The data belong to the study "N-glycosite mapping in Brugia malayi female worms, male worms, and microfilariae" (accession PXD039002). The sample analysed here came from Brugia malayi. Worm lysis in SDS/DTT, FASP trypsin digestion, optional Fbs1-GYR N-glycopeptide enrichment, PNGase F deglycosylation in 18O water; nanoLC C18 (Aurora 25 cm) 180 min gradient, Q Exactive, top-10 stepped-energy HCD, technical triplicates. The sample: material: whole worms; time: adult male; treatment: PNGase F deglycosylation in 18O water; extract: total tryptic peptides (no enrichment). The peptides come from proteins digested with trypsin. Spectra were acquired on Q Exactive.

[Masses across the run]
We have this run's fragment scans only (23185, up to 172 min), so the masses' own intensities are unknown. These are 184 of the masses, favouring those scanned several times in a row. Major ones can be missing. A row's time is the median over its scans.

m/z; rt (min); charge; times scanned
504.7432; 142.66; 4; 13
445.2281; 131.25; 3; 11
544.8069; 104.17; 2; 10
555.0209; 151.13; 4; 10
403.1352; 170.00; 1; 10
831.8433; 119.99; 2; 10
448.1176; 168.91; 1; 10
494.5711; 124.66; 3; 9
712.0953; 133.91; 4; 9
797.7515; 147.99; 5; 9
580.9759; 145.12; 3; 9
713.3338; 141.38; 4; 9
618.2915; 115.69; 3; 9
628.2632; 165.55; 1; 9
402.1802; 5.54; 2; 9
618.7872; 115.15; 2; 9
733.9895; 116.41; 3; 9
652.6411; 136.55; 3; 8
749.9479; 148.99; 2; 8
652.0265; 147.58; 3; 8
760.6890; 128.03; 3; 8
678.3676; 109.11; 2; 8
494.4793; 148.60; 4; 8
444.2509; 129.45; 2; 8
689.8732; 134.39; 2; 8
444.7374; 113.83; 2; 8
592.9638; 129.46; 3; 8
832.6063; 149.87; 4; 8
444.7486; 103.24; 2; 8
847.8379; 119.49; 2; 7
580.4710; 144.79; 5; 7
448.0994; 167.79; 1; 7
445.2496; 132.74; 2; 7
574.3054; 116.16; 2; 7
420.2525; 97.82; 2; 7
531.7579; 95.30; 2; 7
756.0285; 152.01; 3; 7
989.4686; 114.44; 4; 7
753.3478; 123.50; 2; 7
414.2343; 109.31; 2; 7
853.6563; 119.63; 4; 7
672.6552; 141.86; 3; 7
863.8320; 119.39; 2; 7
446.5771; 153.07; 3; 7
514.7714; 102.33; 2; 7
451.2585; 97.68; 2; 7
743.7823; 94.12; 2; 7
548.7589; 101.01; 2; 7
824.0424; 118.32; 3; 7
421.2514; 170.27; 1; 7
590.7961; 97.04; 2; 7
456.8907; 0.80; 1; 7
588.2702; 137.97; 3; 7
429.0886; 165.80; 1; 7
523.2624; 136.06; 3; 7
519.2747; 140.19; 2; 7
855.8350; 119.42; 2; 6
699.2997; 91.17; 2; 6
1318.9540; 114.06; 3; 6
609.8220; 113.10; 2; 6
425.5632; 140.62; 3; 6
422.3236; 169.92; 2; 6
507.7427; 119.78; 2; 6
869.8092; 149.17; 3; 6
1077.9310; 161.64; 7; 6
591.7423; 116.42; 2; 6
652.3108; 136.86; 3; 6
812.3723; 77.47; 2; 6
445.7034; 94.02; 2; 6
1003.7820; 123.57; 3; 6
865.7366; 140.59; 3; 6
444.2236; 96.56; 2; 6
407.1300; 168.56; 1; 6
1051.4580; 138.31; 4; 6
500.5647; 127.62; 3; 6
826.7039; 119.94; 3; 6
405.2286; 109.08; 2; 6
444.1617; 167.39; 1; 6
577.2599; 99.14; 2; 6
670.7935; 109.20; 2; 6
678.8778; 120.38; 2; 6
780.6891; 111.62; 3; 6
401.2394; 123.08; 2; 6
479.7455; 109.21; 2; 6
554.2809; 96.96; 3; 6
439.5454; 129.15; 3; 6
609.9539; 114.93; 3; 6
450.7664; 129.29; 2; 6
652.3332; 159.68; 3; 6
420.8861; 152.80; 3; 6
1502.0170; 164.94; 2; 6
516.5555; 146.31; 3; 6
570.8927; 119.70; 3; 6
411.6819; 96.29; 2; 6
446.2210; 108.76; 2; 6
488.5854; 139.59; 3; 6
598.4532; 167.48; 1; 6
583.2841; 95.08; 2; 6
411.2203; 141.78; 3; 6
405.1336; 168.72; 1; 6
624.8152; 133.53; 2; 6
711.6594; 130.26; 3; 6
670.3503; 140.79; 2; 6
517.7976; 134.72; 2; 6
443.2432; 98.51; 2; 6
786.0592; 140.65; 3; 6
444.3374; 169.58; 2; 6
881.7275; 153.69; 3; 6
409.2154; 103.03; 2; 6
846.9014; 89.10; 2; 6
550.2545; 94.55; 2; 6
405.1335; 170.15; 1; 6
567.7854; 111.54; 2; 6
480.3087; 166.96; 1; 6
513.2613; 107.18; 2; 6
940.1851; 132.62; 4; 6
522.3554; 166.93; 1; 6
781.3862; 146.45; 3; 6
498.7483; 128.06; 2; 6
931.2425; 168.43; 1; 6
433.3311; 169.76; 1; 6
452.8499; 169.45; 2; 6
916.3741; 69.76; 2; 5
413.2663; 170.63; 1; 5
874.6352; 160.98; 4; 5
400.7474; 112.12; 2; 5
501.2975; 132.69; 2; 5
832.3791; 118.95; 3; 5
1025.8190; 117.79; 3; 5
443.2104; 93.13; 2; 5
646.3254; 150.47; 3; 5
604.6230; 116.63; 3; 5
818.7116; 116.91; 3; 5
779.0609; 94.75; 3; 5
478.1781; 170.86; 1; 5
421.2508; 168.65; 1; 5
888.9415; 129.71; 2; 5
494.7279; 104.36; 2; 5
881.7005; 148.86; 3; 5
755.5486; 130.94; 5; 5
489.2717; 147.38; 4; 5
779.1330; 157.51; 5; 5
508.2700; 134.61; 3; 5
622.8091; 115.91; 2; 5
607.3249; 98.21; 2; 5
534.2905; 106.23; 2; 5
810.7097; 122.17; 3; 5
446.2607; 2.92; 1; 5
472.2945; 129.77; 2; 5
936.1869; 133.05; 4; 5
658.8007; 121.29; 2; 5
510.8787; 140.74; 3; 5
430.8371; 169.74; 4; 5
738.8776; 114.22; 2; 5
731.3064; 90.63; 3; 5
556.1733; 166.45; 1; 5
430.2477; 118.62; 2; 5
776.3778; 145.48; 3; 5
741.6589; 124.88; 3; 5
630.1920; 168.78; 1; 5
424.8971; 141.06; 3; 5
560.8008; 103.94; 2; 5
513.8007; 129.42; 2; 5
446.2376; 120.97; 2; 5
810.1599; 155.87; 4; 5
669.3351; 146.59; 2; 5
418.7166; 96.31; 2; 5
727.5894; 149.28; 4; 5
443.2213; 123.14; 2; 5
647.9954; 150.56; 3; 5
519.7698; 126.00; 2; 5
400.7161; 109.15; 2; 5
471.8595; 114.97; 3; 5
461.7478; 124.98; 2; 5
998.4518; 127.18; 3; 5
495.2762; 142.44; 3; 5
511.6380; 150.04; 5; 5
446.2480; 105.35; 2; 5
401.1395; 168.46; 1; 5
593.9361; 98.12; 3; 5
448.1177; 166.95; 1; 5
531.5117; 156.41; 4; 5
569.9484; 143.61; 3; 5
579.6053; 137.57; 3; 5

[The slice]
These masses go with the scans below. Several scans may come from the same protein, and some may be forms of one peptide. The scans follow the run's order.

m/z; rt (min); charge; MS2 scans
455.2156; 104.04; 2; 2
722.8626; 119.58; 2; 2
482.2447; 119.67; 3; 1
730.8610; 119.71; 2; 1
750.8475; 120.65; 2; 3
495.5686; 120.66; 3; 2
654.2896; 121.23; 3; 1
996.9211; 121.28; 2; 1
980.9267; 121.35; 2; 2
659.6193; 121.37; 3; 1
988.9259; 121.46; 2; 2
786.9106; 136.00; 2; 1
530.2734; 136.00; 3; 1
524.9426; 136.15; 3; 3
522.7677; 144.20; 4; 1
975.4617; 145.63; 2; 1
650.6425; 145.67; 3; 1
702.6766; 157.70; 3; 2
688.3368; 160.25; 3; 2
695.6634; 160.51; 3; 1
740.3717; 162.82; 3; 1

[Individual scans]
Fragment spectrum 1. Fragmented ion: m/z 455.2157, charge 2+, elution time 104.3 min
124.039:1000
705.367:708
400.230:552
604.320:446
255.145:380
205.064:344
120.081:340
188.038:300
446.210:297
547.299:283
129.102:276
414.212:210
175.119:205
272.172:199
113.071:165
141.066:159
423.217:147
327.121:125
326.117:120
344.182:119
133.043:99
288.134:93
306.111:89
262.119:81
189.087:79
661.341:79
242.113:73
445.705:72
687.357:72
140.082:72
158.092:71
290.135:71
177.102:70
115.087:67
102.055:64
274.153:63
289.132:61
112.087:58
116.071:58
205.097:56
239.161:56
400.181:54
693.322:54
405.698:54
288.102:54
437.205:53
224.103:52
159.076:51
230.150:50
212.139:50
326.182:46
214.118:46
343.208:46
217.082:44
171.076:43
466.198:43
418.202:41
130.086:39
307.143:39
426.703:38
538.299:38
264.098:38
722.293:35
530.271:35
Fragment matches:
175.119,y1
272.172,y2
343.208,y3
400.230,y4
547.299,y5
274.153,y5^2
604.320,y6
705.367,y7
426.703,y8^2
205.064,b2
306.111,b3
158.092,y1-17
255.145,y2-17
326.182,y3-17
530.271,y5-17
687.357,y7-18
344.182,y7-18^2
141.066,b2-64
242.113,b3-64
288.102,b3-18
423.217,p-64^2
446.210,p-18^2
159.076,int(TG)
177.102,int(GF-28)
205.097,int(GF)
262.119,int(GFG)
112.087,Imm-R-17
120.081,Imm-F
Best candidate: GM[Oxidation]TGFGAPR
Probability correct: 99%
Protein: BMA-UNC-87, isoform b (Bma-unc-87, A0A5S6PJF5)

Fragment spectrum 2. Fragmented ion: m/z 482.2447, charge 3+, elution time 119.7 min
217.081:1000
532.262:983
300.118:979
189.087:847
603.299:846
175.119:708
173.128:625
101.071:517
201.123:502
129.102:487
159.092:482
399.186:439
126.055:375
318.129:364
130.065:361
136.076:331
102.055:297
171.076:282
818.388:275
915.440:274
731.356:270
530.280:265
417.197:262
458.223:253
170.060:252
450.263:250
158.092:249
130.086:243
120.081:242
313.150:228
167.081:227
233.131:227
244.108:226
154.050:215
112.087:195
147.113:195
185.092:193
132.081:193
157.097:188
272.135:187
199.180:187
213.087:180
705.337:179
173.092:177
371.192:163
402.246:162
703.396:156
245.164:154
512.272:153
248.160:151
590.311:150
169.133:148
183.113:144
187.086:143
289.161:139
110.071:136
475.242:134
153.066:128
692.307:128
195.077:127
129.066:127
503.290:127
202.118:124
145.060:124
Fragment matches:
175.119,y1
289.161,y2
475.242,y3
532.262,y4
603.299,y5
731.356,y6
818.388,y7
915.440,y8
458.223,y8^2
217.081,b2
318.129,b3
417.197,b4
530.280,b5
158.092,y1-17
272.135,y2-17
300.118,b3-18
399.186,b4-18
512.272,b5-18
189.087,a2
129.066,int(AG)
157.097,int(PS-28)
167.081,int(PS-18)
173.128,int(TV-28)
183.113,int(TV-18)
185.092,int(PS)
201.123,int(TV)
244.108,int(GW)
313.150,int(PSQ)
101.071,Imm-Q
102.055,Imm-E
112.087,Imm-R-17
159.092,Imm-W
Best candidate: SETVIPSQAGWNR
Probability correct: 99%
Protein: BMA-UNC-87, isoform b (Bma-unc-87, A0A5S6PJF5)

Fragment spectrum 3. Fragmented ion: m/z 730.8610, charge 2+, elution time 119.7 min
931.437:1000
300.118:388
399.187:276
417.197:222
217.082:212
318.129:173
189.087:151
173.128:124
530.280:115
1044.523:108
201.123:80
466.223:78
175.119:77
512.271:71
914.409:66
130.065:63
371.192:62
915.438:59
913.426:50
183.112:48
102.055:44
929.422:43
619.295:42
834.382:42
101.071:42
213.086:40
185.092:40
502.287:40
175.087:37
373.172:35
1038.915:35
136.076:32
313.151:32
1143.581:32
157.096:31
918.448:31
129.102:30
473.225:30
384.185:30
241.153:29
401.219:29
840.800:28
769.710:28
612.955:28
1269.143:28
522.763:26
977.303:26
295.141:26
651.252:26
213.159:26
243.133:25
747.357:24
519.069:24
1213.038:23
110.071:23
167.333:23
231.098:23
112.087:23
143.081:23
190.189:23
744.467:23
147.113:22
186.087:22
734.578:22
Against scan 2, the neutral mass is about 16.00 Da heavier. The peaks in common include that scan's b2, b3, b4, b5 and y1. Shifted by that mass, divided by the ion's charge: that scan's y5 to 619.295, y6 to 747.357, y7 to 834.382, y8 to 931.437, y8^2 to 466.223.
Fragment matches:
175.119,y1
619.295,y5
747.357,y6
834.382,y7
931.437,y8
466.223,y8^2
1044.523,y9
522.763,y9^2
1143.581,y10
217.082,b2
318.129,b3
417.197,b4
530.280,b5
473.225,y3-18
913.426,y8-18
914.409,y8-17
300.118,b3-18
399.187,b4-18
512.271,b5-18
189.087,a2
502.287,a5
157.096,int(PS-28)
173.128,int(TV-28)
183.112,int(TV-18)
185.092,int(PS)
201.123,int(TV)
213.086,int(ET-18)
213.159,int(VI)
231.098,int(ET)
295.141,int(PSQ-18)
313.151,int(PSQ)
384.185,int(PSQA)
101.071,Imm-Q
102.055,Imm-E
112.087,Imm-R-17
Best candidate: SETVIPSQAGW[Oxidation]NR
Probability correct: 70%
Alternatives: other (prob. 30%)
Protein: BMA-UNC-87, isoform b (Bma-unc-87, A0A5S6PJF5), if the peptide is right

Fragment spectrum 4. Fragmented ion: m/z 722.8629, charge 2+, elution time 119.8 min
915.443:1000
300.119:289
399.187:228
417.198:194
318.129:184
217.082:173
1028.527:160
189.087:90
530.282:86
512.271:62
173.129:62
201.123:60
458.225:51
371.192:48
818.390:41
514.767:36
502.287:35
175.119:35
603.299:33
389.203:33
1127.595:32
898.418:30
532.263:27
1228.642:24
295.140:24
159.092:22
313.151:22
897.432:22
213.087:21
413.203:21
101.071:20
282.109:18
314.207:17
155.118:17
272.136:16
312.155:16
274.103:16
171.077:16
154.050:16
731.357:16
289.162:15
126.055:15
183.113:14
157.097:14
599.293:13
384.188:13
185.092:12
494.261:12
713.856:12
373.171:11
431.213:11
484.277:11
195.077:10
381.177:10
The same neutral mass as scan 2, at another charge and at about the same time. Shared peaks include that scan's y1, y2, y4, y5, y6, y7, y8 and y8^2.
Fragment matches:
175.119,y1
289.162,y2
532.263,y4
603.299,y5
731.357,y6
818.390,y7
915.443,y8
458.225,y8^2
1028.527,y9
514.767,y9^2
1127.595,y10
1228.642,y11
217.082,b2
318.129,b3
417.198,b4
530.282,b5
272.136,y2-17
897.432,y8-18
898.418,y8-17
300.119,b3-18
399.187,b4-18
512.271,b5-18
189.087,a2
389.203,a4
502.287,a5
713.856,p-18^2
157.097,int(PS-28)
173.129,int(TV-28)
183.113,int(TV-18)
185.092,int(PS)
201.123,int(TV)
295.140,int(PSQ-18)
313.151,int(PSQ)
314.207,int(TVI)
384.188,int(PSQA)
101.071,Imm-Q
159.092,Imm-W
Best candidate: SETVIPSQAGWNR
Probability correct: 99%
Protein: BMA-UNC-87, isoform b (Bma-unc-87, A0A5S6PJF5)

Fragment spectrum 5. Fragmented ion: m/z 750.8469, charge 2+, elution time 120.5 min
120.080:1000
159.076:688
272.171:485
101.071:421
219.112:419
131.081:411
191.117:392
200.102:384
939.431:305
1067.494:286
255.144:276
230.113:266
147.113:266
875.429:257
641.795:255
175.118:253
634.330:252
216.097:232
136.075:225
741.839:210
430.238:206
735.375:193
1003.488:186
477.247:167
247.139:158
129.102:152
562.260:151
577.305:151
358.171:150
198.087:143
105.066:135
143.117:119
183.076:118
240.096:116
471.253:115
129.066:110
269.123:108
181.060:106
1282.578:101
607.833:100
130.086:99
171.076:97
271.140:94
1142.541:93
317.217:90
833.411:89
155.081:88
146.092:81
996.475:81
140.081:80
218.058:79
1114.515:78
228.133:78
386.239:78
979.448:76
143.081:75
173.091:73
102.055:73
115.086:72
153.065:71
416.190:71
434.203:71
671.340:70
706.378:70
Fragment matches:
175.118,y1
272.171,y2
430.238,y4
577.305,y5
634.330,y6
735.375,y7
939.431,y9
1067.494,y10
1282.578,y12
641.795,y12^2
219.112,b2
434.203,b4
562.260,b5
255.144,y2-17
875.429,y9-64
1003.488,y10-64
416.190,b4-18
191.117,a2
741.839,p-18^2
131.081,int(AS-28)
159.076,int(AS)
198.087,int(SQ-18)
216.097,int(SQ)
101.071,Imm-Q
120.080,Imm-F
Best candidate: FASQQGM[Oxidation]TGFGTPR
Probability correct: 99%
Protein: BMA-UNC-87, isoform b (Bma-unc-87, A0A5S6PJF5)

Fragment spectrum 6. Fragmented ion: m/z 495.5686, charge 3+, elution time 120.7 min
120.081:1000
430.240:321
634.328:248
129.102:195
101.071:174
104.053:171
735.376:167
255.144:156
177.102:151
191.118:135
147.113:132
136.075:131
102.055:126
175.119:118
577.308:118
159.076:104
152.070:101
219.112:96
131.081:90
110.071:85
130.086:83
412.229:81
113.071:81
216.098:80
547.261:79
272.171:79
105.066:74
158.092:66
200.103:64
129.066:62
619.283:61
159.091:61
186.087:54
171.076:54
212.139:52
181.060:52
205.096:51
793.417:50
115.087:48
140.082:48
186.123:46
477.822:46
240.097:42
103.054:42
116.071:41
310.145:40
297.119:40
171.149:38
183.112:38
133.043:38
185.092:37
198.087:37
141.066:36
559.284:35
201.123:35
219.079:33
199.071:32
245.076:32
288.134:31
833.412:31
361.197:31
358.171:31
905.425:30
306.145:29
Relative to scan 5, the neutral mass is about 16.00 Da lighter. Shared peaks include scan 5's b2, y1, y2, y4, y5, y6 and y7.
Fragment matches:
175.119,y1
272.171,y2
430.240,y4
577.308,y5
634.328,y6
735.376,y7
219.112,b2
306.145,b3
619.283,b6
158.092,y1-17
255.144,y2-17
412.229,y4-18
905.425,y9-18
288.134,b3-18
191.118,a2
131.081,int(AS-28)
141.066,int(AS-18)
159.076,int(AS)
177.102,int(GF-28)
186.087,int(QG)
198.087,int(SQ-18)
205.096,int(GF)
216.098,int(SQ)
101.071,Imm-Q
104.053,Imm-M
120.081,Imm-F
Best candidate: FASQQGMTGFGTPR
Probability correct: 99%
Protein: BMA-UNC-87, isoform b (Bma-unc-87, A0A5S6PJF5)

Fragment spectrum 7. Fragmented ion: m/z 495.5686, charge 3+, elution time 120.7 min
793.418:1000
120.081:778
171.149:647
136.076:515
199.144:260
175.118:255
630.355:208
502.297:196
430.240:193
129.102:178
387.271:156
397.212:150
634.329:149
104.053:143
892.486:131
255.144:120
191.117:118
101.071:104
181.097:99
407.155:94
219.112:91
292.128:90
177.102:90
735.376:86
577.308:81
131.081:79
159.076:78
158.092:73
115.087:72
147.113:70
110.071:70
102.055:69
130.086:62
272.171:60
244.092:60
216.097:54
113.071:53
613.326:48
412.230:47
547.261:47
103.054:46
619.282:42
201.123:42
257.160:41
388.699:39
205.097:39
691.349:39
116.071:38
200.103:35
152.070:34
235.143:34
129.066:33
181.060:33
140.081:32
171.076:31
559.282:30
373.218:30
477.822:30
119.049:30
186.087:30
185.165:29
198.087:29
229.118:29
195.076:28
Same precursor as scan 6 and at about the same time. The peaks in common include scan 6's b2, b6, y1, y2, y4, y5, y6 and y7.
Fragment matches:
175.118,y1
272.171,y2
373.218,y3
430.240,y4
577.308,y5
634.329,y6
735.376,y7
219.112,b2
619.282,b6
158.092,y1-17
255.144,y2-17
412.230,y4-18
191.117,a2
101.071,Imm-Q
104.053,Imm-M
120.081,Imm-F
Best candidate: FASQQGMTGFGTPR
Probability correct: 99%
Protein: BMA-UNC-87, isoform b (Bma-unc-87, A0A5S6PJF5)
Looks chimeric with: VVYQDIVR [z=2] - b2 199.144, y3 387.271, y4 502.297, y5 630.355, y6 793.418, y7 892.486

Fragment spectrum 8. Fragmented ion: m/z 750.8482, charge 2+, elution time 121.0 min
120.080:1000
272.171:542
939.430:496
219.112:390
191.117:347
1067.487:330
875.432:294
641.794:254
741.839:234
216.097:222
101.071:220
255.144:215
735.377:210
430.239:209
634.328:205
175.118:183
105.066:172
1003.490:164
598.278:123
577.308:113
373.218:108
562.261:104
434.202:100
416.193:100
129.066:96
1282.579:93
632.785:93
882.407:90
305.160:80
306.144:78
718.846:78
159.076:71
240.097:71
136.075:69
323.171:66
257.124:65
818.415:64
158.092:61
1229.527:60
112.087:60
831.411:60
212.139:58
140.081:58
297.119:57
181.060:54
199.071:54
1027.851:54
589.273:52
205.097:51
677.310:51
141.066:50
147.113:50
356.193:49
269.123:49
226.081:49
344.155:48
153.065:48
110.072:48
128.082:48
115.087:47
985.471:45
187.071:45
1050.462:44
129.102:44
Same precursor as scan 5. Recurring here: that scan's y4, y5, y6, y7, y9, y10, y12 and y12^2.
Fragment matches:
175.118,y1
272.171,y2
373.218,y3
430.239,y4
577.308,y5
634.328,y6
735.377,y7
882.407,y8
939.430,y9
1067.487,y10
598.278,y11^2
1282.579,y12
641.794,y12^2
677.310,y13^2
219.112,b2
306.144,b3
434.202,b4
562.261,b5
1229.527,b12
158.092,y1-17
255.144,y2-17
356.193,y3-17
818.415,y8-64
875.432,y9-64
1003.490,y10-64
1050.462,y10-17
589.273,y11-18^2
632.785,y12-18^2
416.193,b4-18
191.117,a2
718.846,p-64^2
741.839,p-18^2
141.066,int(AS-18)
159.076,int(AS)
205.097,int(GF)
216.097,int(SQ)
257.124,int(QQ)
344.155,int(SQQ)
101.071,Imm-Q
112.087,Imm-R-17
120.080,Imm-F
Best candidate: FASQQGM[Oxidation]TGFGTPR
Probability correct: 99%
Protein: BMA-UNC-87, isoform b (Bma-unc-87, A0A5S6PJF5)

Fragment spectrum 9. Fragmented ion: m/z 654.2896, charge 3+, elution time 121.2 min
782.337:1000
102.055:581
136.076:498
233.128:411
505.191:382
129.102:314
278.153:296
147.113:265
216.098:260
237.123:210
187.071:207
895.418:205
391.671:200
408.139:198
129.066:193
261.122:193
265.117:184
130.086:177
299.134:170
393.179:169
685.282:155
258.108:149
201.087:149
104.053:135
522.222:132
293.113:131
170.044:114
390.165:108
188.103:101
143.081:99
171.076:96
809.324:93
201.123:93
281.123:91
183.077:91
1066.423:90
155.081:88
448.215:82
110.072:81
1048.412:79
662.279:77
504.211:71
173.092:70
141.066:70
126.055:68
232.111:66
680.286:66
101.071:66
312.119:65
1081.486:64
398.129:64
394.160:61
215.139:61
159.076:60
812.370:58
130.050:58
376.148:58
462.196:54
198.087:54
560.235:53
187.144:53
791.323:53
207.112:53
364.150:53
Fragment matches:
147.113,y1
278.153,y2
393.179,y3
522.222,y4
685.282,y5
782.337,y6
391.671,y6^2
895.418,y7
448.215,y7^2
1081.486,y9
216.098,b2
680.286,b6
809.324,b7
1066.423,b10
129.102,y1-18
130.086,y1-17
504.211,y4-18
505.191,y4-17
198.087,b2-18
299.134,b3-18
462.196,b4-18
662.279,b6-18
791.323,b7-18
1048.412,b10-18
188.103,a2
101.071,int(AG-28)
129.066,int(AG)
159.076,int(GE-28)
173.092,int(EA-28)
183.077,int(EA-18)
187.071,int(GE)
201.087,int(EA)
233.128,int(PY-28)
237.123,int(TY-28)
258.108,int(EAG)
261.122,int(PY)
265.117,int(TY)
293.113,int(YE)
364.150,int(YEA)
376.148,int(TYE-18)
390.165,int(PYE)
394.160,int(TYE)
408.139,int(YED)
102.055,Imm-E
104.053,Imm-M
136.076,Imm-Y
Best candidate: NTTYEAEAGELPYEDMK
Probability correct: 99%
Protein: BMA-UNC-87, isoform b (Bma-unc-87, A0A5S6PJF5)

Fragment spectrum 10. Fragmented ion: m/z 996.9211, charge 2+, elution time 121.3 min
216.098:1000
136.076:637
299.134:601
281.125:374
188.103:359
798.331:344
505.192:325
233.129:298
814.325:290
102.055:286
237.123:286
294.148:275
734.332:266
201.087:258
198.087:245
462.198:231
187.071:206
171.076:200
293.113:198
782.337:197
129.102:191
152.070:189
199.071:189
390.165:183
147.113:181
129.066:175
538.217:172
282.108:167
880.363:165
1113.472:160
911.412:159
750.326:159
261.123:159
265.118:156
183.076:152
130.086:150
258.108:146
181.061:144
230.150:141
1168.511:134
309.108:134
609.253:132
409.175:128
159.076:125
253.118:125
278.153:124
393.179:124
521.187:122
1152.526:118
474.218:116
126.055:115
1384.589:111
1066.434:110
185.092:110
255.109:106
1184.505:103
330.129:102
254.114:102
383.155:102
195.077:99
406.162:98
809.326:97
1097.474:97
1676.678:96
Compared with scan 9, the neutral mass is about 31.98 Da heavier. Shared peaks include that scan's b2, b7, b10 and y1. Shifted by that mass: scan 9's y6 to 814.325, y9 to 1113.472.
Fragment matches:
147.113,y1
294.148,y2
409.175,y3
538.217,y4
814.325,y6
1113.472,y9
1184.505,y10
1384.589,y12
1676.678,y14
216.098,b2
609.253,b5
809.326,b7
880.363,b8
1066.434,b10
129.102,y1-18
130.086,y1-17
230.150,y2-64
474.218,y4-64
521.187,y4-17
750.326,y6-64
198.087,b2-18
199.071,b2-17
299.134,b3-18
462.198,b4-18
188.103,a2
129.066,int(AG)
159.076,int(GE-28)
183.076,int(EA-18)
187.071,int(GE)
201.087,int(EA)
237.123,int(TY-28)
258.108,int(EAG)
265.118,int(TY)
293.113,int(YE)
330.129,int(EAE)
406.162,int(P[Oxidation]YE)
102.055,Imm-E
136.076,Imm-Y
Best candidate: NTTYEAEAGELP[Oxidation]YEDM[Oxidation]K
Probability correct: 65%
Alternatives: other (prob. 35%)
Protein: BMA-UNC-87, isoform b (Bma-unc-87, A0A5S6PJF5), if the peptide is right

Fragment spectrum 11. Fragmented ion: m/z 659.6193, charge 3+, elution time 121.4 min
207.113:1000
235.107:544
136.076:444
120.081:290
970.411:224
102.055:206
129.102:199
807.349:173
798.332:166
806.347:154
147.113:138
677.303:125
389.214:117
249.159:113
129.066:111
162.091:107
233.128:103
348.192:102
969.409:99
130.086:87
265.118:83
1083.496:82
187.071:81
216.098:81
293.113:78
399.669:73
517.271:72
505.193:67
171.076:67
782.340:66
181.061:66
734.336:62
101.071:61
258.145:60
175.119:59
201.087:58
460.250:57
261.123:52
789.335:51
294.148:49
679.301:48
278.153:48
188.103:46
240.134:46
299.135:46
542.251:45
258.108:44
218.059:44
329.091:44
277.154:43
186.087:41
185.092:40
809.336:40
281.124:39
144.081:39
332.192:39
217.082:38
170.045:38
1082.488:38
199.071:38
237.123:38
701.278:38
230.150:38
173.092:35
Compared with scan 9, this peptide measures about 15.99 Da heavier. Recurring here: scan 9's b2, b7 and y1. Moved by the same mass, divided by the ion's charge: that scan's y2 to 294.148, y5 to 701.278, y6 to 798.332, y6^2 to 399.669.
Fragment matches:
147.113,y1
294.148,y2
701.278,y5
798.332,y6
399.669,y6^2
216.098,b2
809.336,b7
129.102,y1-18
130.086,y1-17
230.150,y2-64
734.336,y6-64
199.071,b2-17
299.135,b3-18
188.103,a2
102.055,Imm-E
136.076,Imm-Y
Best candidate: NTTYEAEAGELPYEDM[Oxidation]K
Probability correct: 90%
Protein: BMA-UNC-87, isoform b (Bma-unc-87, A0A5S6PJF5)
Looks chimeric with: SFLYEC[Carbamidomethyl]GAGGQK [z=2] - b2 235.107, y3 332.192, b3 348.192, y4 389.214, y5 460.250, y6 517.271, y7 677.303, y8 806.347, y9 969.409, y10 1082.488

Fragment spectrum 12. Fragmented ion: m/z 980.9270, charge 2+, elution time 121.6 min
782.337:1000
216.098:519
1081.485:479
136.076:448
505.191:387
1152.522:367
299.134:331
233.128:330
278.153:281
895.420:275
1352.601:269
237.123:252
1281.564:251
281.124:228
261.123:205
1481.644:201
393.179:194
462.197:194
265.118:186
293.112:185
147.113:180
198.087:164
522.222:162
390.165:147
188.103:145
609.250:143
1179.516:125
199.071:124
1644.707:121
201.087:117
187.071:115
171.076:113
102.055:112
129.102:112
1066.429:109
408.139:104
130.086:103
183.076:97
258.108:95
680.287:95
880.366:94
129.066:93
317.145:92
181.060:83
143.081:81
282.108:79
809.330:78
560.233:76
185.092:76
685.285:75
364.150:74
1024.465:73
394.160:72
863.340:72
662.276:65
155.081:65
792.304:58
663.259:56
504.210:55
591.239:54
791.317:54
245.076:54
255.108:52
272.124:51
Same neutral mass as scan 9, at another charge and at about the same time. Shared peaks include that scan's y1, y2, y3, y4, y5, y6, y7 and y9.
Fragment matches:
147.113,y1
278.153,y2
393.179,y3
522.222,y4
685.285,y5
782.337,y6
895.420,y7
1024.465,y8
1081.485,y9
1152.522,y10
1281.564,y11
1352.601,y12
1481.644,y13
1644.707,y14
216.098,b2
317.145,b3
609.250,b5
680.287,b6
809.330,b7
880.366,b8
1066.429,b10
1179.516,b11
129.102,y1-18
130.086,y1-17
261.123,y2-17
504.210,y4-18
505.191,y4-17
198.087,b2-18
199.071,b2-17
299.134,b3-18
462.197,b4-18
591.239,b5-18
662.276,b6-18
663.259,b6-17
791.317,b7-18
792.304,b7-17
863.340,b8-17
188.103,a2
129.066,int(AG)
183.076,int(EA-18)
187.071,int(GE)
201.087,int(EA)
237.123,int(TY-28)
245.076,int(ED)
258.108,int(EAG)
265.118,int(TY)
272.124,int(AEA)
293.112,int(YE)
364.150,int(YEA)
390.165,int(PYE)
394.160,int(TYE)
408.139,int(YED)
102.055,Imm-E
136.076,Imm-Y
Best candidate: NTTYEAEAGELPYEDMK
Probability correct: 99%
Protein: BMA-UNC-87, isoform b (Bma-unc-87, A0A5S6PJF5)

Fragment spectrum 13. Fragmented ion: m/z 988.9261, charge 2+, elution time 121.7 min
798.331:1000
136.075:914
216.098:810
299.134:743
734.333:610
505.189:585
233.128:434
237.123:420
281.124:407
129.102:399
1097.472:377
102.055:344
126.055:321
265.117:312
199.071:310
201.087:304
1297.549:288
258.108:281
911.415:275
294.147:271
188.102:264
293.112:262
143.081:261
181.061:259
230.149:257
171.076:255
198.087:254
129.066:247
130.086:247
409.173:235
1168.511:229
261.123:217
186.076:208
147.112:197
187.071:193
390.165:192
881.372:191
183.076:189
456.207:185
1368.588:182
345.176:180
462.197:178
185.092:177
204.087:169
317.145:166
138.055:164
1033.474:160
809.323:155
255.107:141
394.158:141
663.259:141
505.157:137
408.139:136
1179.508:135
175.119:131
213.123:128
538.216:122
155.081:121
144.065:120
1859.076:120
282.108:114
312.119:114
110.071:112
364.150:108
Same neutral mass as scan 11, at another charge and at about the same time. The peaks in common include that scan's b2, b7, y1, y2 and y6.
Fragment matches:
147.112,y1
294.147,y2
409.173,y3
538.216,y4
798.331,y6
911.415,y7
1097.472,y9
1168.511,y10
1297.549,y11
1368.588,y12
881.372,y15^2
216.098,b2
317.145,b3
809.323,b7
1179.508,b11
129.102,y1-18
130.086,y1-17
230.149,y2-64
345.176,y3-64
734.333,y6-64
1033.474,y9-64
198.087,b2-18
199.071,b2-17
299.134,b3-18
462.197,b4-18
663.259,b6-17
188.102,a2
129.066,int(AG)
183.076,int(EA-18)
187.071,int(GE)
201.087,int(EA)
233.128,int(PY-28)
237.123,int(TY-28)
258.108,int(EAG)
261.123,int(PY)
265.117,int(TY)
293.112,int(YE)
364.150,int(YEA)
390.165,int(PYE)
394.158,int(TYE)
408.139,int(YED)
505.189,int(PYED)
102.055,Imm-E
136.075,Imm-Y
Best candidate: NTTYEAEAGELPYEDM[Oxidation]K
Probability correct: 99%
Protein: BMA-UNC-87, isoform b (Bma-unc-87, A0A5S6PJF5)

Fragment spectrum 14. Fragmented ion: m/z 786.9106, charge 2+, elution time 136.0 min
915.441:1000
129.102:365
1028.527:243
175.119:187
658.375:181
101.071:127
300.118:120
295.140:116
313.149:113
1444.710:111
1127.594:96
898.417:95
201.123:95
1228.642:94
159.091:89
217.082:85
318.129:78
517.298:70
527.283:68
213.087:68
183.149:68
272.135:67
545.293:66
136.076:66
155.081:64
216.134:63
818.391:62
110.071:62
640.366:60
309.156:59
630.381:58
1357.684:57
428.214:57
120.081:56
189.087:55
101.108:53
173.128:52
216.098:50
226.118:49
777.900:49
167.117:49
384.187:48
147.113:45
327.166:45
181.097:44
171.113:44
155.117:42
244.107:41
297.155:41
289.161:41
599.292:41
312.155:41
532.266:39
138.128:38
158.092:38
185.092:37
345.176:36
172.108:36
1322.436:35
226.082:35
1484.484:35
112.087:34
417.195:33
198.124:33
Against scan 2, this peptide measures about 128.09 Da heavier. Recurring here: that scan's y1, y2, y4, y7 and y8. Moved by the same mass: scan 2's b2 to 345.176 (b3 here), b4 to 545.293 (b5 here), b5 to 658.375 (b6 here).
Fragment matches:
175.119,y1
289.161,y2
532.266,y4
818.391,y7
915.441,y8
1028.527,y9
1127.594,y10
1228.642,y11
1357.684,y12
1444.710,y13
216.134,b2
345.176,b3
545.293,b5
658.375,b6
158.092,y1-17
272.135,y2-17
898.417,y8-17
198.124,b2-18
327.166,b3-18
428.214,b4-18
527.283,b5-18
640.366,b6-18
101.108,a1
517.298,a5
630.381,a6
777.900,p-18^2
173.128,int(TV-28)
185.092,int(PS)
189.087,int(SE-28)
201.123,int(TV)
216.098,int(SQ)
217.082,int(SE)
244.107,int(GW)
295.140,int(PSQ-18)
300.118,int(SET-18)
313.149,int(PSQ)
318.129,int(SET)
384.187,int(PSQA)
417.195,int(SETV)
101.071,Imm-Q
112.087,Imm-R-17
159.091,Imm-W
Best candidate: KSETVIPSQAGWNR
Probability correct: 99%
Protein: BMA-UNC-87, isoform b (Bma-unc-87, A0A5S6PJF5)

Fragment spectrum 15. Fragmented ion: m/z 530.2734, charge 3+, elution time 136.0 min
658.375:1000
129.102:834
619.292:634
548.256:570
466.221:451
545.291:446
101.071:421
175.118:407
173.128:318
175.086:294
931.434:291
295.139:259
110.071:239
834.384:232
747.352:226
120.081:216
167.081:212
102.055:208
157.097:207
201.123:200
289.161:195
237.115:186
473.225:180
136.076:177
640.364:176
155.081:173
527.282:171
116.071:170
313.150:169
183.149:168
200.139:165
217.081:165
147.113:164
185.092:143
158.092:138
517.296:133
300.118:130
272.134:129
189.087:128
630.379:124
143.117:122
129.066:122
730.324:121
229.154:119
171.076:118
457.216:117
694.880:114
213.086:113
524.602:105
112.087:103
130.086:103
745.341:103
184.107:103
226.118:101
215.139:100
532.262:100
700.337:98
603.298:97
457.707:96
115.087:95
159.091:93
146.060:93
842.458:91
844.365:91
Against scan 14, the neutral mass is about 15.99 Da heavier. Shared peaks include that scan's b5, b6, y1 and y2. Shifted by that mass: that scan's y4 to 548.256, y7 to 834.384, y8 to 931.434.
Fragment matches:
175.118,y1
289.161,y2
548.256,y4
619.292,y5
747.352,y6
834.384,y7
931.434,y8
466.221,y8^2
545.291,b5
658.375,b6
842.458,b8
158.092,y1-17
272.134,y2-17
473.225,y3-18
730.324,y6-17
457.216,y8-18^2
457.707,y8-17^2
527.282,b5-18
640.364,b6-18
517.296,a5
630.379,a6
524.602,p-17^3
129.066,int(AG)
157.097,int(PS-28)
167.081,int(PS-18)
173.128,int(TV-28)
185.092,int(PS)
189.087,int(SE-28)
201.123,int(TV)
217.081,int(SE)
295.139,int(PSQ-18)
313.150,int(PSQ)
101.071,Imm-Q
102.055,Imm-E
112.087,Imm-R-17
159.091,Imm-W
Best candidate: KSETVIPSQAGW[Oxidation]NR
Probability correct: 75%
Alternatives: other (prob. 25%)
Protein: BMA-UNC-87, isoform b (Bma-unc-87, A0A5S6PJF5), if the peptide is right

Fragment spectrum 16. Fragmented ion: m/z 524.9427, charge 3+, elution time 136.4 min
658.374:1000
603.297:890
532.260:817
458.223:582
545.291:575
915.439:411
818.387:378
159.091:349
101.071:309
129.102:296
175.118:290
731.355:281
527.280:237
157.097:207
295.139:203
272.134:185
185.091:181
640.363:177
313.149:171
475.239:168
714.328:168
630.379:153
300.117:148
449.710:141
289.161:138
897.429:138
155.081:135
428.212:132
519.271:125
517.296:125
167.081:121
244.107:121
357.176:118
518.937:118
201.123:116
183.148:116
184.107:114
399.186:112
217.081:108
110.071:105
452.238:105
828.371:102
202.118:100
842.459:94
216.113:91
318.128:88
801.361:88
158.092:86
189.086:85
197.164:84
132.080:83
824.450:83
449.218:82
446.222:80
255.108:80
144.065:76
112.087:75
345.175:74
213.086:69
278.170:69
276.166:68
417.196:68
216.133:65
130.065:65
The same neutral mass as scan 14, at another charge and at about the same time. Recurring here: scan 14's b3, b5, b6, y1, y2, y4, y7 and y8.
Fragment matches:
175.118,y1
289.161,y2
475.239,y3
532.260,y4
603.297,y5
731.355,y6
818.387,y7
915.439,y8
458.223,y8^2
216.133,b2
345.175,b3
446.222,b4
545.291,b5
658.374,b6
842.459,b8
158.092,y1-17
272.134,y2-17
714.328,y6-17
801.361,y7-17
897.429,y8-18
449.218,y8-18^2
449.710,y8-17^2
428.212,b4-18
527.280,b5-18
640.363,b6-18
824.450,b8-18
517.296,a5
630.379,a6
518.937,p-18^3
157.097,int(PS-28)
167.081,int(PS-18)
185.091,int(PS)
189.086,int(SE-28)
201.123,int(TV)
216.113,int(GW-28)
217.081,int(SE)
244.107,int(GW)
295.139,int(PSQ-18)
300.117,int(SET-18)
313.149,int(PSQ)
318.128,int(SET)
417.196,int(SETV)
101.071,Imm-Q
112.087,Imm-R-17
159.091,Imm-W
519.271,p-18^3 M+1
Best candidate: KSETVIPSQAGWNR
Probability correct: 99%
Protein: BMA-UNC-87, isoform b (Bma-unc-87, A0A5S6PJF5)

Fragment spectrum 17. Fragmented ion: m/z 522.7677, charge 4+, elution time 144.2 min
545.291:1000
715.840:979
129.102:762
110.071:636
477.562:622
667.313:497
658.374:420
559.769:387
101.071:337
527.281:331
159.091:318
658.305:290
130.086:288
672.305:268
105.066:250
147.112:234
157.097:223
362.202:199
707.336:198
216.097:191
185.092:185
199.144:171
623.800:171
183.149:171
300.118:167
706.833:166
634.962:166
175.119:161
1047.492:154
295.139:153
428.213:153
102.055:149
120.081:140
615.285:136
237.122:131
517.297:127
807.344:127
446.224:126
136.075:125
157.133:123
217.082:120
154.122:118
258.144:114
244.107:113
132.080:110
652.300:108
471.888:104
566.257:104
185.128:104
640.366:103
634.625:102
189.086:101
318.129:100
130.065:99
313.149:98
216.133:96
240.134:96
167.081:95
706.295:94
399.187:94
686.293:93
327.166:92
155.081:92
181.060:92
Compared with scan 14, this peptide measures about 515.24 Da heavier. Shared peaks include that scan's b2, b5 and b6. Moved by the same mass: scan 14's y4 to 1047.492 (y9 here).
Fragment matches:
147.112,y1
362.202,y3
1047.492,y9
559.769,y10^2
623.800,y11^2
667.313,y12^2
715.840,y13^2
477.562,y13^3
216.133,b2
446.224,b4
545.291,b5
658.374,b6
129.102,y1-18
130.086,y1-17
258.144,y2-17
615.285,y11-17^2
658.305,y12-18^2
706.833,y13-18^2
327.166,b3-18
428.213,b4-18
527.281,b5-18
640.366,b6-18
517.297,a5
157.097,int(PS-28)
167.081,int(PS-18)
185.092,int(PS)
189.086,int(SE-28)
216.097,int(SQ)
217.082,int(SE)
244.107,int(GW)
295.139,int(PSQ-18)
300.118,int(SET-18)
313.149,int(PSQ)
318.129,int(SET)
101.071,Imm-Q
102.055,Imm-E
159.091,Imm-W
707.336,y13-18^2 M+1
Best candidate: KSETVIPSQAGWNRGDSQK
Probability correct: 99%
Protein: BMA-UNC-87, isoform b (Bma-unc-87, A0A5S6PJF5)

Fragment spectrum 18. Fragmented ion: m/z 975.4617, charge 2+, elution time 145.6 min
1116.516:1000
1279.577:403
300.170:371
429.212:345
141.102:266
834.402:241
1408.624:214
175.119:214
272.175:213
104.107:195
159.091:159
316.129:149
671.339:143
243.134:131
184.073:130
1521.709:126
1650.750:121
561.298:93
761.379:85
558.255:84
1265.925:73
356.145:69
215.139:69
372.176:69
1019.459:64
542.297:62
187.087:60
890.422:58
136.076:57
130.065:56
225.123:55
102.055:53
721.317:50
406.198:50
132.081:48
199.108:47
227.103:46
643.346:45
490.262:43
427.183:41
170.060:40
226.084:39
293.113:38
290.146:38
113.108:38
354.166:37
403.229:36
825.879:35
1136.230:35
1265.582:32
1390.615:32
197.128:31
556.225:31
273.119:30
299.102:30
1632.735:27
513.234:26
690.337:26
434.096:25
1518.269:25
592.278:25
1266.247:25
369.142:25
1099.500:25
Fragment matches:
175.119,y1
290.146,y2
403.229,y3
490.262,y4
561.298,y5
690.337,y6
761.379,y7
890.422,y8
1019.459,y9
1116.516,y10
1279.577,y11
1408.624,y12
1521.709,y13
1650.750,y14
825.879,y14^2
300.170,b2
429.212,b3
542.297,b4
671.339,b5
834.402,b6
273.119,y2-17
1390.615,y12-18
1632.735,y14-18
272.175,a2
643.346,a5
199.108,int(PE-28)
215.139,int(EL-28)
225.123,int(EL-18)
227.103,int(PE)
243.134,int(EL)
293.113,int(EY)
316.129,int(WE)
354.166,int(ELE-18)
356.145,int(PEE)
372.176,int(ELE)
406.198,int(LEY)
427.183,int(PEEA)
556.225,int(PEEAE)
558.255,int(WELE)
102.055,Imm-E
136.076,Imm-Y
159.091,Imm-W
Best candidate: IWELEYPEEAEASLDR
Probability correct: 99%
Protein: BMA-UNC-87, isoform b (Bma-unc-87, A0A5S6PJF5)

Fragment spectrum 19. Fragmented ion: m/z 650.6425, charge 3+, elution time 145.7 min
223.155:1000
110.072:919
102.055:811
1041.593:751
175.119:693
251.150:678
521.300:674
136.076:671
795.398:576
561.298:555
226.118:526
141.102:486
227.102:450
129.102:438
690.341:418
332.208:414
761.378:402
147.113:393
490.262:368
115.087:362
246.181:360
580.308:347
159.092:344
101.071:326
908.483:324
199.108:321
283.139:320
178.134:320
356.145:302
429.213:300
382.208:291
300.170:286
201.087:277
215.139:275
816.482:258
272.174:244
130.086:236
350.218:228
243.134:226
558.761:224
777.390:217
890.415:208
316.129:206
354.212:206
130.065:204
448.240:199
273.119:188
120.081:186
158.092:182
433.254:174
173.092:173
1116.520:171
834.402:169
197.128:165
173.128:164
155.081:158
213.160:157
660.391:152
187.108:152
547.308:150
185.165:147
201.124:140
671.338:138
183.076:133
Same neutral mass as scan 18, at another charge and at about the same time. Shared peaks include that scan's b6, y1, y4, y5, y6, y7, y8 and y10.
Fragment matches:
175.119,y1
490.262,y4
561.298,y5
690.341,y6
761.378,y7
890.415,y8
1116.520,y10
558.761,y10^2
300.170,b2
429.213,b3
671.338,b5
834.402,b6
158.092,y1-17
273.119,y2-17
272.174,a2
356.145,int(PEE)
102.055,Imm-E
136.076,Imm-Y
159.092,Imm-W
Best candidate: IWELEYPEEAEASLDR
Probability correct: 99%
Protein: BMA-UNC-87, isoform b (Bma-unc-87, A0A5S6PJF5)
Looks chimeric with: HIVTESQLPQGVLVSDVK [z=3] - y1 147.113, y2 246.181, b2 251.150, b3 350.218, y4 448.240, y5 547.308, b5 580.308, y6 660.391, b7 795.398, y8 816.482, b8 908.483, y10 1041.593

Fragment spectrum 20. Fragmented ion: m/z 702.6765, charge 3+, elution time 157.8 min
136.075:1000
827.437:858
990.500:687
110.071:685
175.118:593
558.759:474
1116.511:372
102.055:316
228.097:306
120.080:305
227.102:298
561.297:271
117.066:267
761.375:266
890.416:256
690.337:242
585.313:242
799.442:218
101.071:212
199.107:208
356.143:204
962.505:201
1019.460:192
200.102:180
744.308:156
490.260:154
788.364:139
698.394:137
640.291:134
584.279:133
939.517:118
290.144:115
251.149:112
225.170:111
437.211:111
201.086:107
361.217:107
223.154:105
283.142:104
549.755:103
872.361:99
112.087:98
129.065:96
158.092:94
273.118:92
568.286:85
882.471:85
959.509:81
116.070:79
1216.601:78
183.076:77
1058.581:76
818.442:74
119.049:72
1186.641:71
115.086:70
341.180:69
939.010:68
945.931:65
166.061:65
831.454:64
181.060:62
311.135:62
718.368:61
Compared with scan 18, the neutral mass is about 156.10 Da heavier. The peaks in common include scan 18's y2, y4, y5, y6, y7, y8, y9 and y10. Moved by the same mass: scan 18's b3 to 585.313 (b4 here), b4 to 698.394 (b5 here), b5 to 827.437 (b6 here), b6 to 990.500 (b7 here).
Fragment matches:
175.118,y1
290.144,y2
490.260,y4
561.297,y5
690.337,y6
761.375,y7
890.416,y8
1019.460,y9
1116.511,y10
558.759,y10^2
640.291,y11^2
585.313,b4
698.394,b5
827.437,b6
990.500,b7
1216.601,b9
158.092,y1-17
273.118,y2-17
549.755,y10-18^2
568.286,b4-17
799.442,a6
962.505,a7
183.076,int(EA-18)
199.107,int(PE-28)
201.086,int(EA)
227.102,int(PE)
356.143,int(PEE)
102.055,Imm-E
112.087,Imm-R-17
136.075,Imm-Y
Best candidate: RIWELEYPEEAEASLDR
Probability correct: 99%
Protein: BMA-UNC-87, isoform b (Bma-unc-87, A0A5S6PJF5)

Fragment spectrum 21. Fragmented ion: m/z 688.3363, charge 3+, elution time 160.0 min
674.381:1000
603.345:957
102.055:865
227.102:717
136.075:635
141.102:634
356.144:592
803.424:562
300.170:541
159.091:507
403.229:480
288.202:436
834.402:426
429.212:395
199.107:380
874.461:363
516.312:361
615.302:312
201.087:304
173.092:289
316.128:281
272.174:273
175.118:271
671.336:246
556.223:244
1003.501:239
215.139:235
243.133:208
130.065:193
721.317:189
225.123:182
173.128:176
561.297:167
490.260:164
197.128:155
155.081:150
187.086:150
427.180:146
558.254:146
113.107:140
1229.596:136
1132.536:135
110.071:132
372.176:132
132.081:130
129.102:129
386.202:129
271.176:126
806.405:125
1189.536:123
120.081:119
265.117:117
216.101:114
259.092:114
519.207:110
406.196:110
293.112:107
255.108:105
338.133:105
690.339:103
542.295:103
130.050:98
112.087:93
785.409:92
Compared with scan 18, the neutral mass is about 113.08 Da heavier. Shared peaks include that scan's b2, b3, b4, b5 and b6. Shifted by that mass: that scan's y1 to 288.202 (y2 here), y2 to 403.229 (y3 here), y3 to 516.312 (y4 here), y4 to 603.345 (y5 here), y5 to 674.381 (y6 here).
Fragment matches:
288.202,y2
403.229,y3
516.312,y4
603.345,y5
674.381,y6
803.424,y7
874.461,y8
1003.501,y9
1132.536,y10
1229.596,y11
615.302,y11^2
300.170,b2
429.212,b3
542.295,b4
671.336,b5
834.402,b6
1189.536,b9
271.176,y2-17
386.202,y3-17
785.409,y7-18
272.174,a2
806.405,a6
173.092,int(EA-28)
199.107,int(PE-28)
201.087,int(EA)
215.139,int(EL-28)
225.123,int(EL-18)
227.102,int(PE)
243.133,int(EL)
259.092,int(EE)
265.117,int(EY-28)
293.112,int(EY)
316.128,int(WE)
338.133,int(PEE-18)
356.144,int(PEE)
372.176,int(ELE)
406.196,int(LEY)
427.180,int(PEEA)
519.207,int(EYPE)
556.223,int(PEEAE)
558.254,int(WELE)
102.055,Imm-E
112.087,Imm-R-17
136.075,Imm-Y
159.091,Imm-W
Best candidate: IWELEYPEEAEASLDRL
Probability correct: 99%
Protein: BMA-UNC-87, isoform b (Bma-unc-87, A0A5S6PJF5)

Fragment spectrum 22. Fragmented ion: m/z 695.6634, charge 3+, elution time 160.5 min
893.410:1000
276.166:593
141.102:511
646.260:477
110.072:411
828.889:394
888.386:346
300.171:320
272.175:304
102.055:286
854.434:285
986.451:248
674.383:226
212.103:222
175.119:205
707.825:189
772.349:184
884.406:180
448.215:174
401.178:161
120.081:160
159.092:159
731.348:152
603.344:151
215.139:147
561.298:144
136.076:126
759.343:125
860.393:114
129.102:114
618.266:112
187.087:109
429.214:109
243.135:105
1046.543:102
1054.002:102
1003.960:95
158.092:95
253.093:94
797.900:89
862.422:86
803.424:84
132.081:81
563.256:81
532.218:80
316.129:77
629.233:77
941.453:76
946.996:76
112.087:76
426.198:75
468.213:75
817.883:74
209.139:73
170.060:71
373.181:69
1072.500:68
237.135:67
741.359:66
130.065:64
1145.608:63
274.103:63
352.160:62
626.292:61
Against scan 21, this peptide measures about 21.98 Da heavier. Shared peaks include that scan's b2, b3, y5, y6 and y7. Moved by the same mass, divided by the ion's charge: scan 21's y11^2 to 626.292.
Fragment matches:
603.344,y5
674.383,y6
803.424,y7
626.292,y11^2
707.825,y12^2
772.349,y13^2
828.889,y14^2
893.410,y15^2
986.451,y16^2
300.171,b2
429.214,b3
884.406,y15-18^2
272.175,a2
102.055,Imm-E
112.087,Imm-R-17
136.076,Imm-Y
159.092,Imm-W
Best candidate: IWELEYPEEAEASLDRL with a sodium ion in place of a proton (+21.982 Da); the site is not settled
Probability correct: 90%
Protein: BMA-UNC-87, isoform b (Bma-unc-87, A0A5S6PJF5)

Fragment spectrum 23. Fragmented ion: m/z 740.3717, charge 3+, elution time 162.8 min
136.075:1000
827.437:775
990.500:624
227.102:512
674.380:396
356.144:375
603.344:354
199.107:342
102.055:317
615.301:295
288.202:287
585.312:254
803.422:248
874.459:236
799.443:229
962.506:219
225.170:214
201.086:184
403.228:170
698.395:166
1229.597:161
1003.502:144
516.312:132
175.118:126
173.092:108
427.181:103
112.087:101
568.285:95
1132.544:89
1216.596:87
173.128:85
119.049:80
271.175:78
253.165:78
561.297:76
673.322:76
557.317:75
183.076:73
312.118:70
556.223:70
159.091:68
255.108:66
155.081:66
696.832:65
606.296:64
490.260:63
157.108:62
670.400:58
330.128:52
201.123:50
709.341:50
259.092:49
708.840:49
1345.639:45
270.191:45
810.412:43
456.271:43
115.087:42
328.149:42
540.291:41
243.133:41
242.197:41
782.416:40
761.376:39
Compared with scan 20, this peptide measures about 113.09 Da heavier. Recurring here: that scan's b4, b5, b6, b7 and b9. Moved by the same mass: that scan's y1 to 288.202 (y2 here), y2 to 403.228 (y3 here), y4 to 603.344 (y5 here), y5 to 674.380 (y6 here), y6 to 803.422 (y7 here).
Fragment matches:
288.202,y2
403.228,y3
516.312,y4
603.344,y5
674.380,y6
803.422,y7
874.459,y8
1003.502,y9
1132.544,y10
1229.597,y11
615.301,y11^2
696.832,y12^2
270.191,b2
456.271,b3
585.312,b4
698.395,b5
827.437,b6
990.500,b7
1216.596,b9
1345.639,b10
673.322,b10^2
708.840,b11^2
271.175,y2-17
606.296,y11-18^2
253.165,b2-17
568.285,b4-17
810.412,b6-17
242.197,a2
557.317,a4
670.400,a5
799.443,a6
962.506,a7
173.092,int(EA-28)
173.128,int(SL-28)
183.076,int(EA-18)
199.107,int(PE-28)
201.086,int(EA)
201.123,int(SL)
227.102,int(PE)
243.133,int(EL)
259.092,int(EE)
312.118,int(EEA-18)
330.128,int(EEA)
356.144,int(PEE)
427.181,int(PEEA)
556.223,int(PEEAE)
102.055,Imm-E
112.087,Imm-R-17
136.075,Imm-Y
159.091,Imm-W
709.341,b11^2 M+1
Best candidate: RIWELEYPEEAEASLDRL
Probability correct: 99%
Protein: BMA-UNC-87, isoform b (Bma-unc-87, A0A5S6PJF5)

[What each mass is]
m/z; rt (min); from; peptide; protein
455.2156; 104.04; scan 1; GM[Oxidation]TGFGAPR; Bma-unc-87
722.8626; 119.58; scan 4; SETVIPSQAGWNR; Bma-unc-87
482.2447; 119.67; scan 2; SETVIPSQAGWNR; Bma-unc-87
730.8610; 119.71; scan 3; SETVIPSQAGW[Oxidation]NR (uncertain); Bma-unc-87, if the peptide is right
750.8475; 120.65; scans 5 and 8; FASQQGM[Oxidation]TGFGTPR; Bma-unc-87
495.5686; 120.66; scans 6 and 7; FASQQGMTGFGTPR; Bma-unc-87
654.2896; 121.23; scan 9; NTTYEAEAGELPYEDMK; Bma-unc-87
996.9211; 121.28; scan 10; NTTYEAEAGELP[Oxidation]YEDM[Oxidation]K (uncertain); Bma-unc-87, if the peptide is right
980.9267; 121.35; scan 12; NTTYEAEAGELPYEDMK; Bma-unc-87
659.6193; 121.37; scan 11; NTTYEAEAGELPYEDM[Oxidation]K; Bma-unc-87
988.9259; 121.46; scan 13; NTTYEAEAGELPYEDM[Oxidation]K; Bma-unc-87
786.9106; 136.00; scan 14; KSETVIPSQAGWNR; Bma-unc-87
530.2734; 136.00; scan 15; KSETVIPSQAGW[Oxidation]NR (uncertain); Bma-unc-87, if the peptide is right
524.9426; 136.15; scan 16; KSETVIPSQAGWNR; Bma-unc-87
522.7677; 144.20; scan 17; KSETVIPSQAGWNRGDSQK; Bma-unc-87
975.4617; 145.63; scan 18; IWELEYPEEAEASLDR; Bma-unc-87
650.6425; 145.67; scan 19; IWELEYPEEAEASLDR; Bma-unc-87
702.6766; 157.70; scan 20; RIWELEYPEEAEASLDR; Bma-unc-87
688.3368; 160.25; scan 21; IWELEYPEEAEASLDRL; Bma-unc-87
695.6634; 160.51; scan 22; IWELEYPEEAEASLDRL and a sodium ion in place of a proton (+21.982 Da), position not fixed by the fragments; Bma-unc-87
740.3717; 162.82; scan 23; RIWELEYPEEAEASLDRL; Bma-unc-87

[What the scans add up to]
- Scans 1, 2, 4, 5, 6, 7, 8, 9, 11, 12, 13, 14, 16, 17, 18, 19, 20, 21, 22 and 23: 10 peptides of BMA-UNC-87, isoform b (Bma-unc-87, A0A5S6PJF5). These scans cover residues 292-350 and 359-376 of its 376 residues. Scans 3, 10 and 15 may belong here too.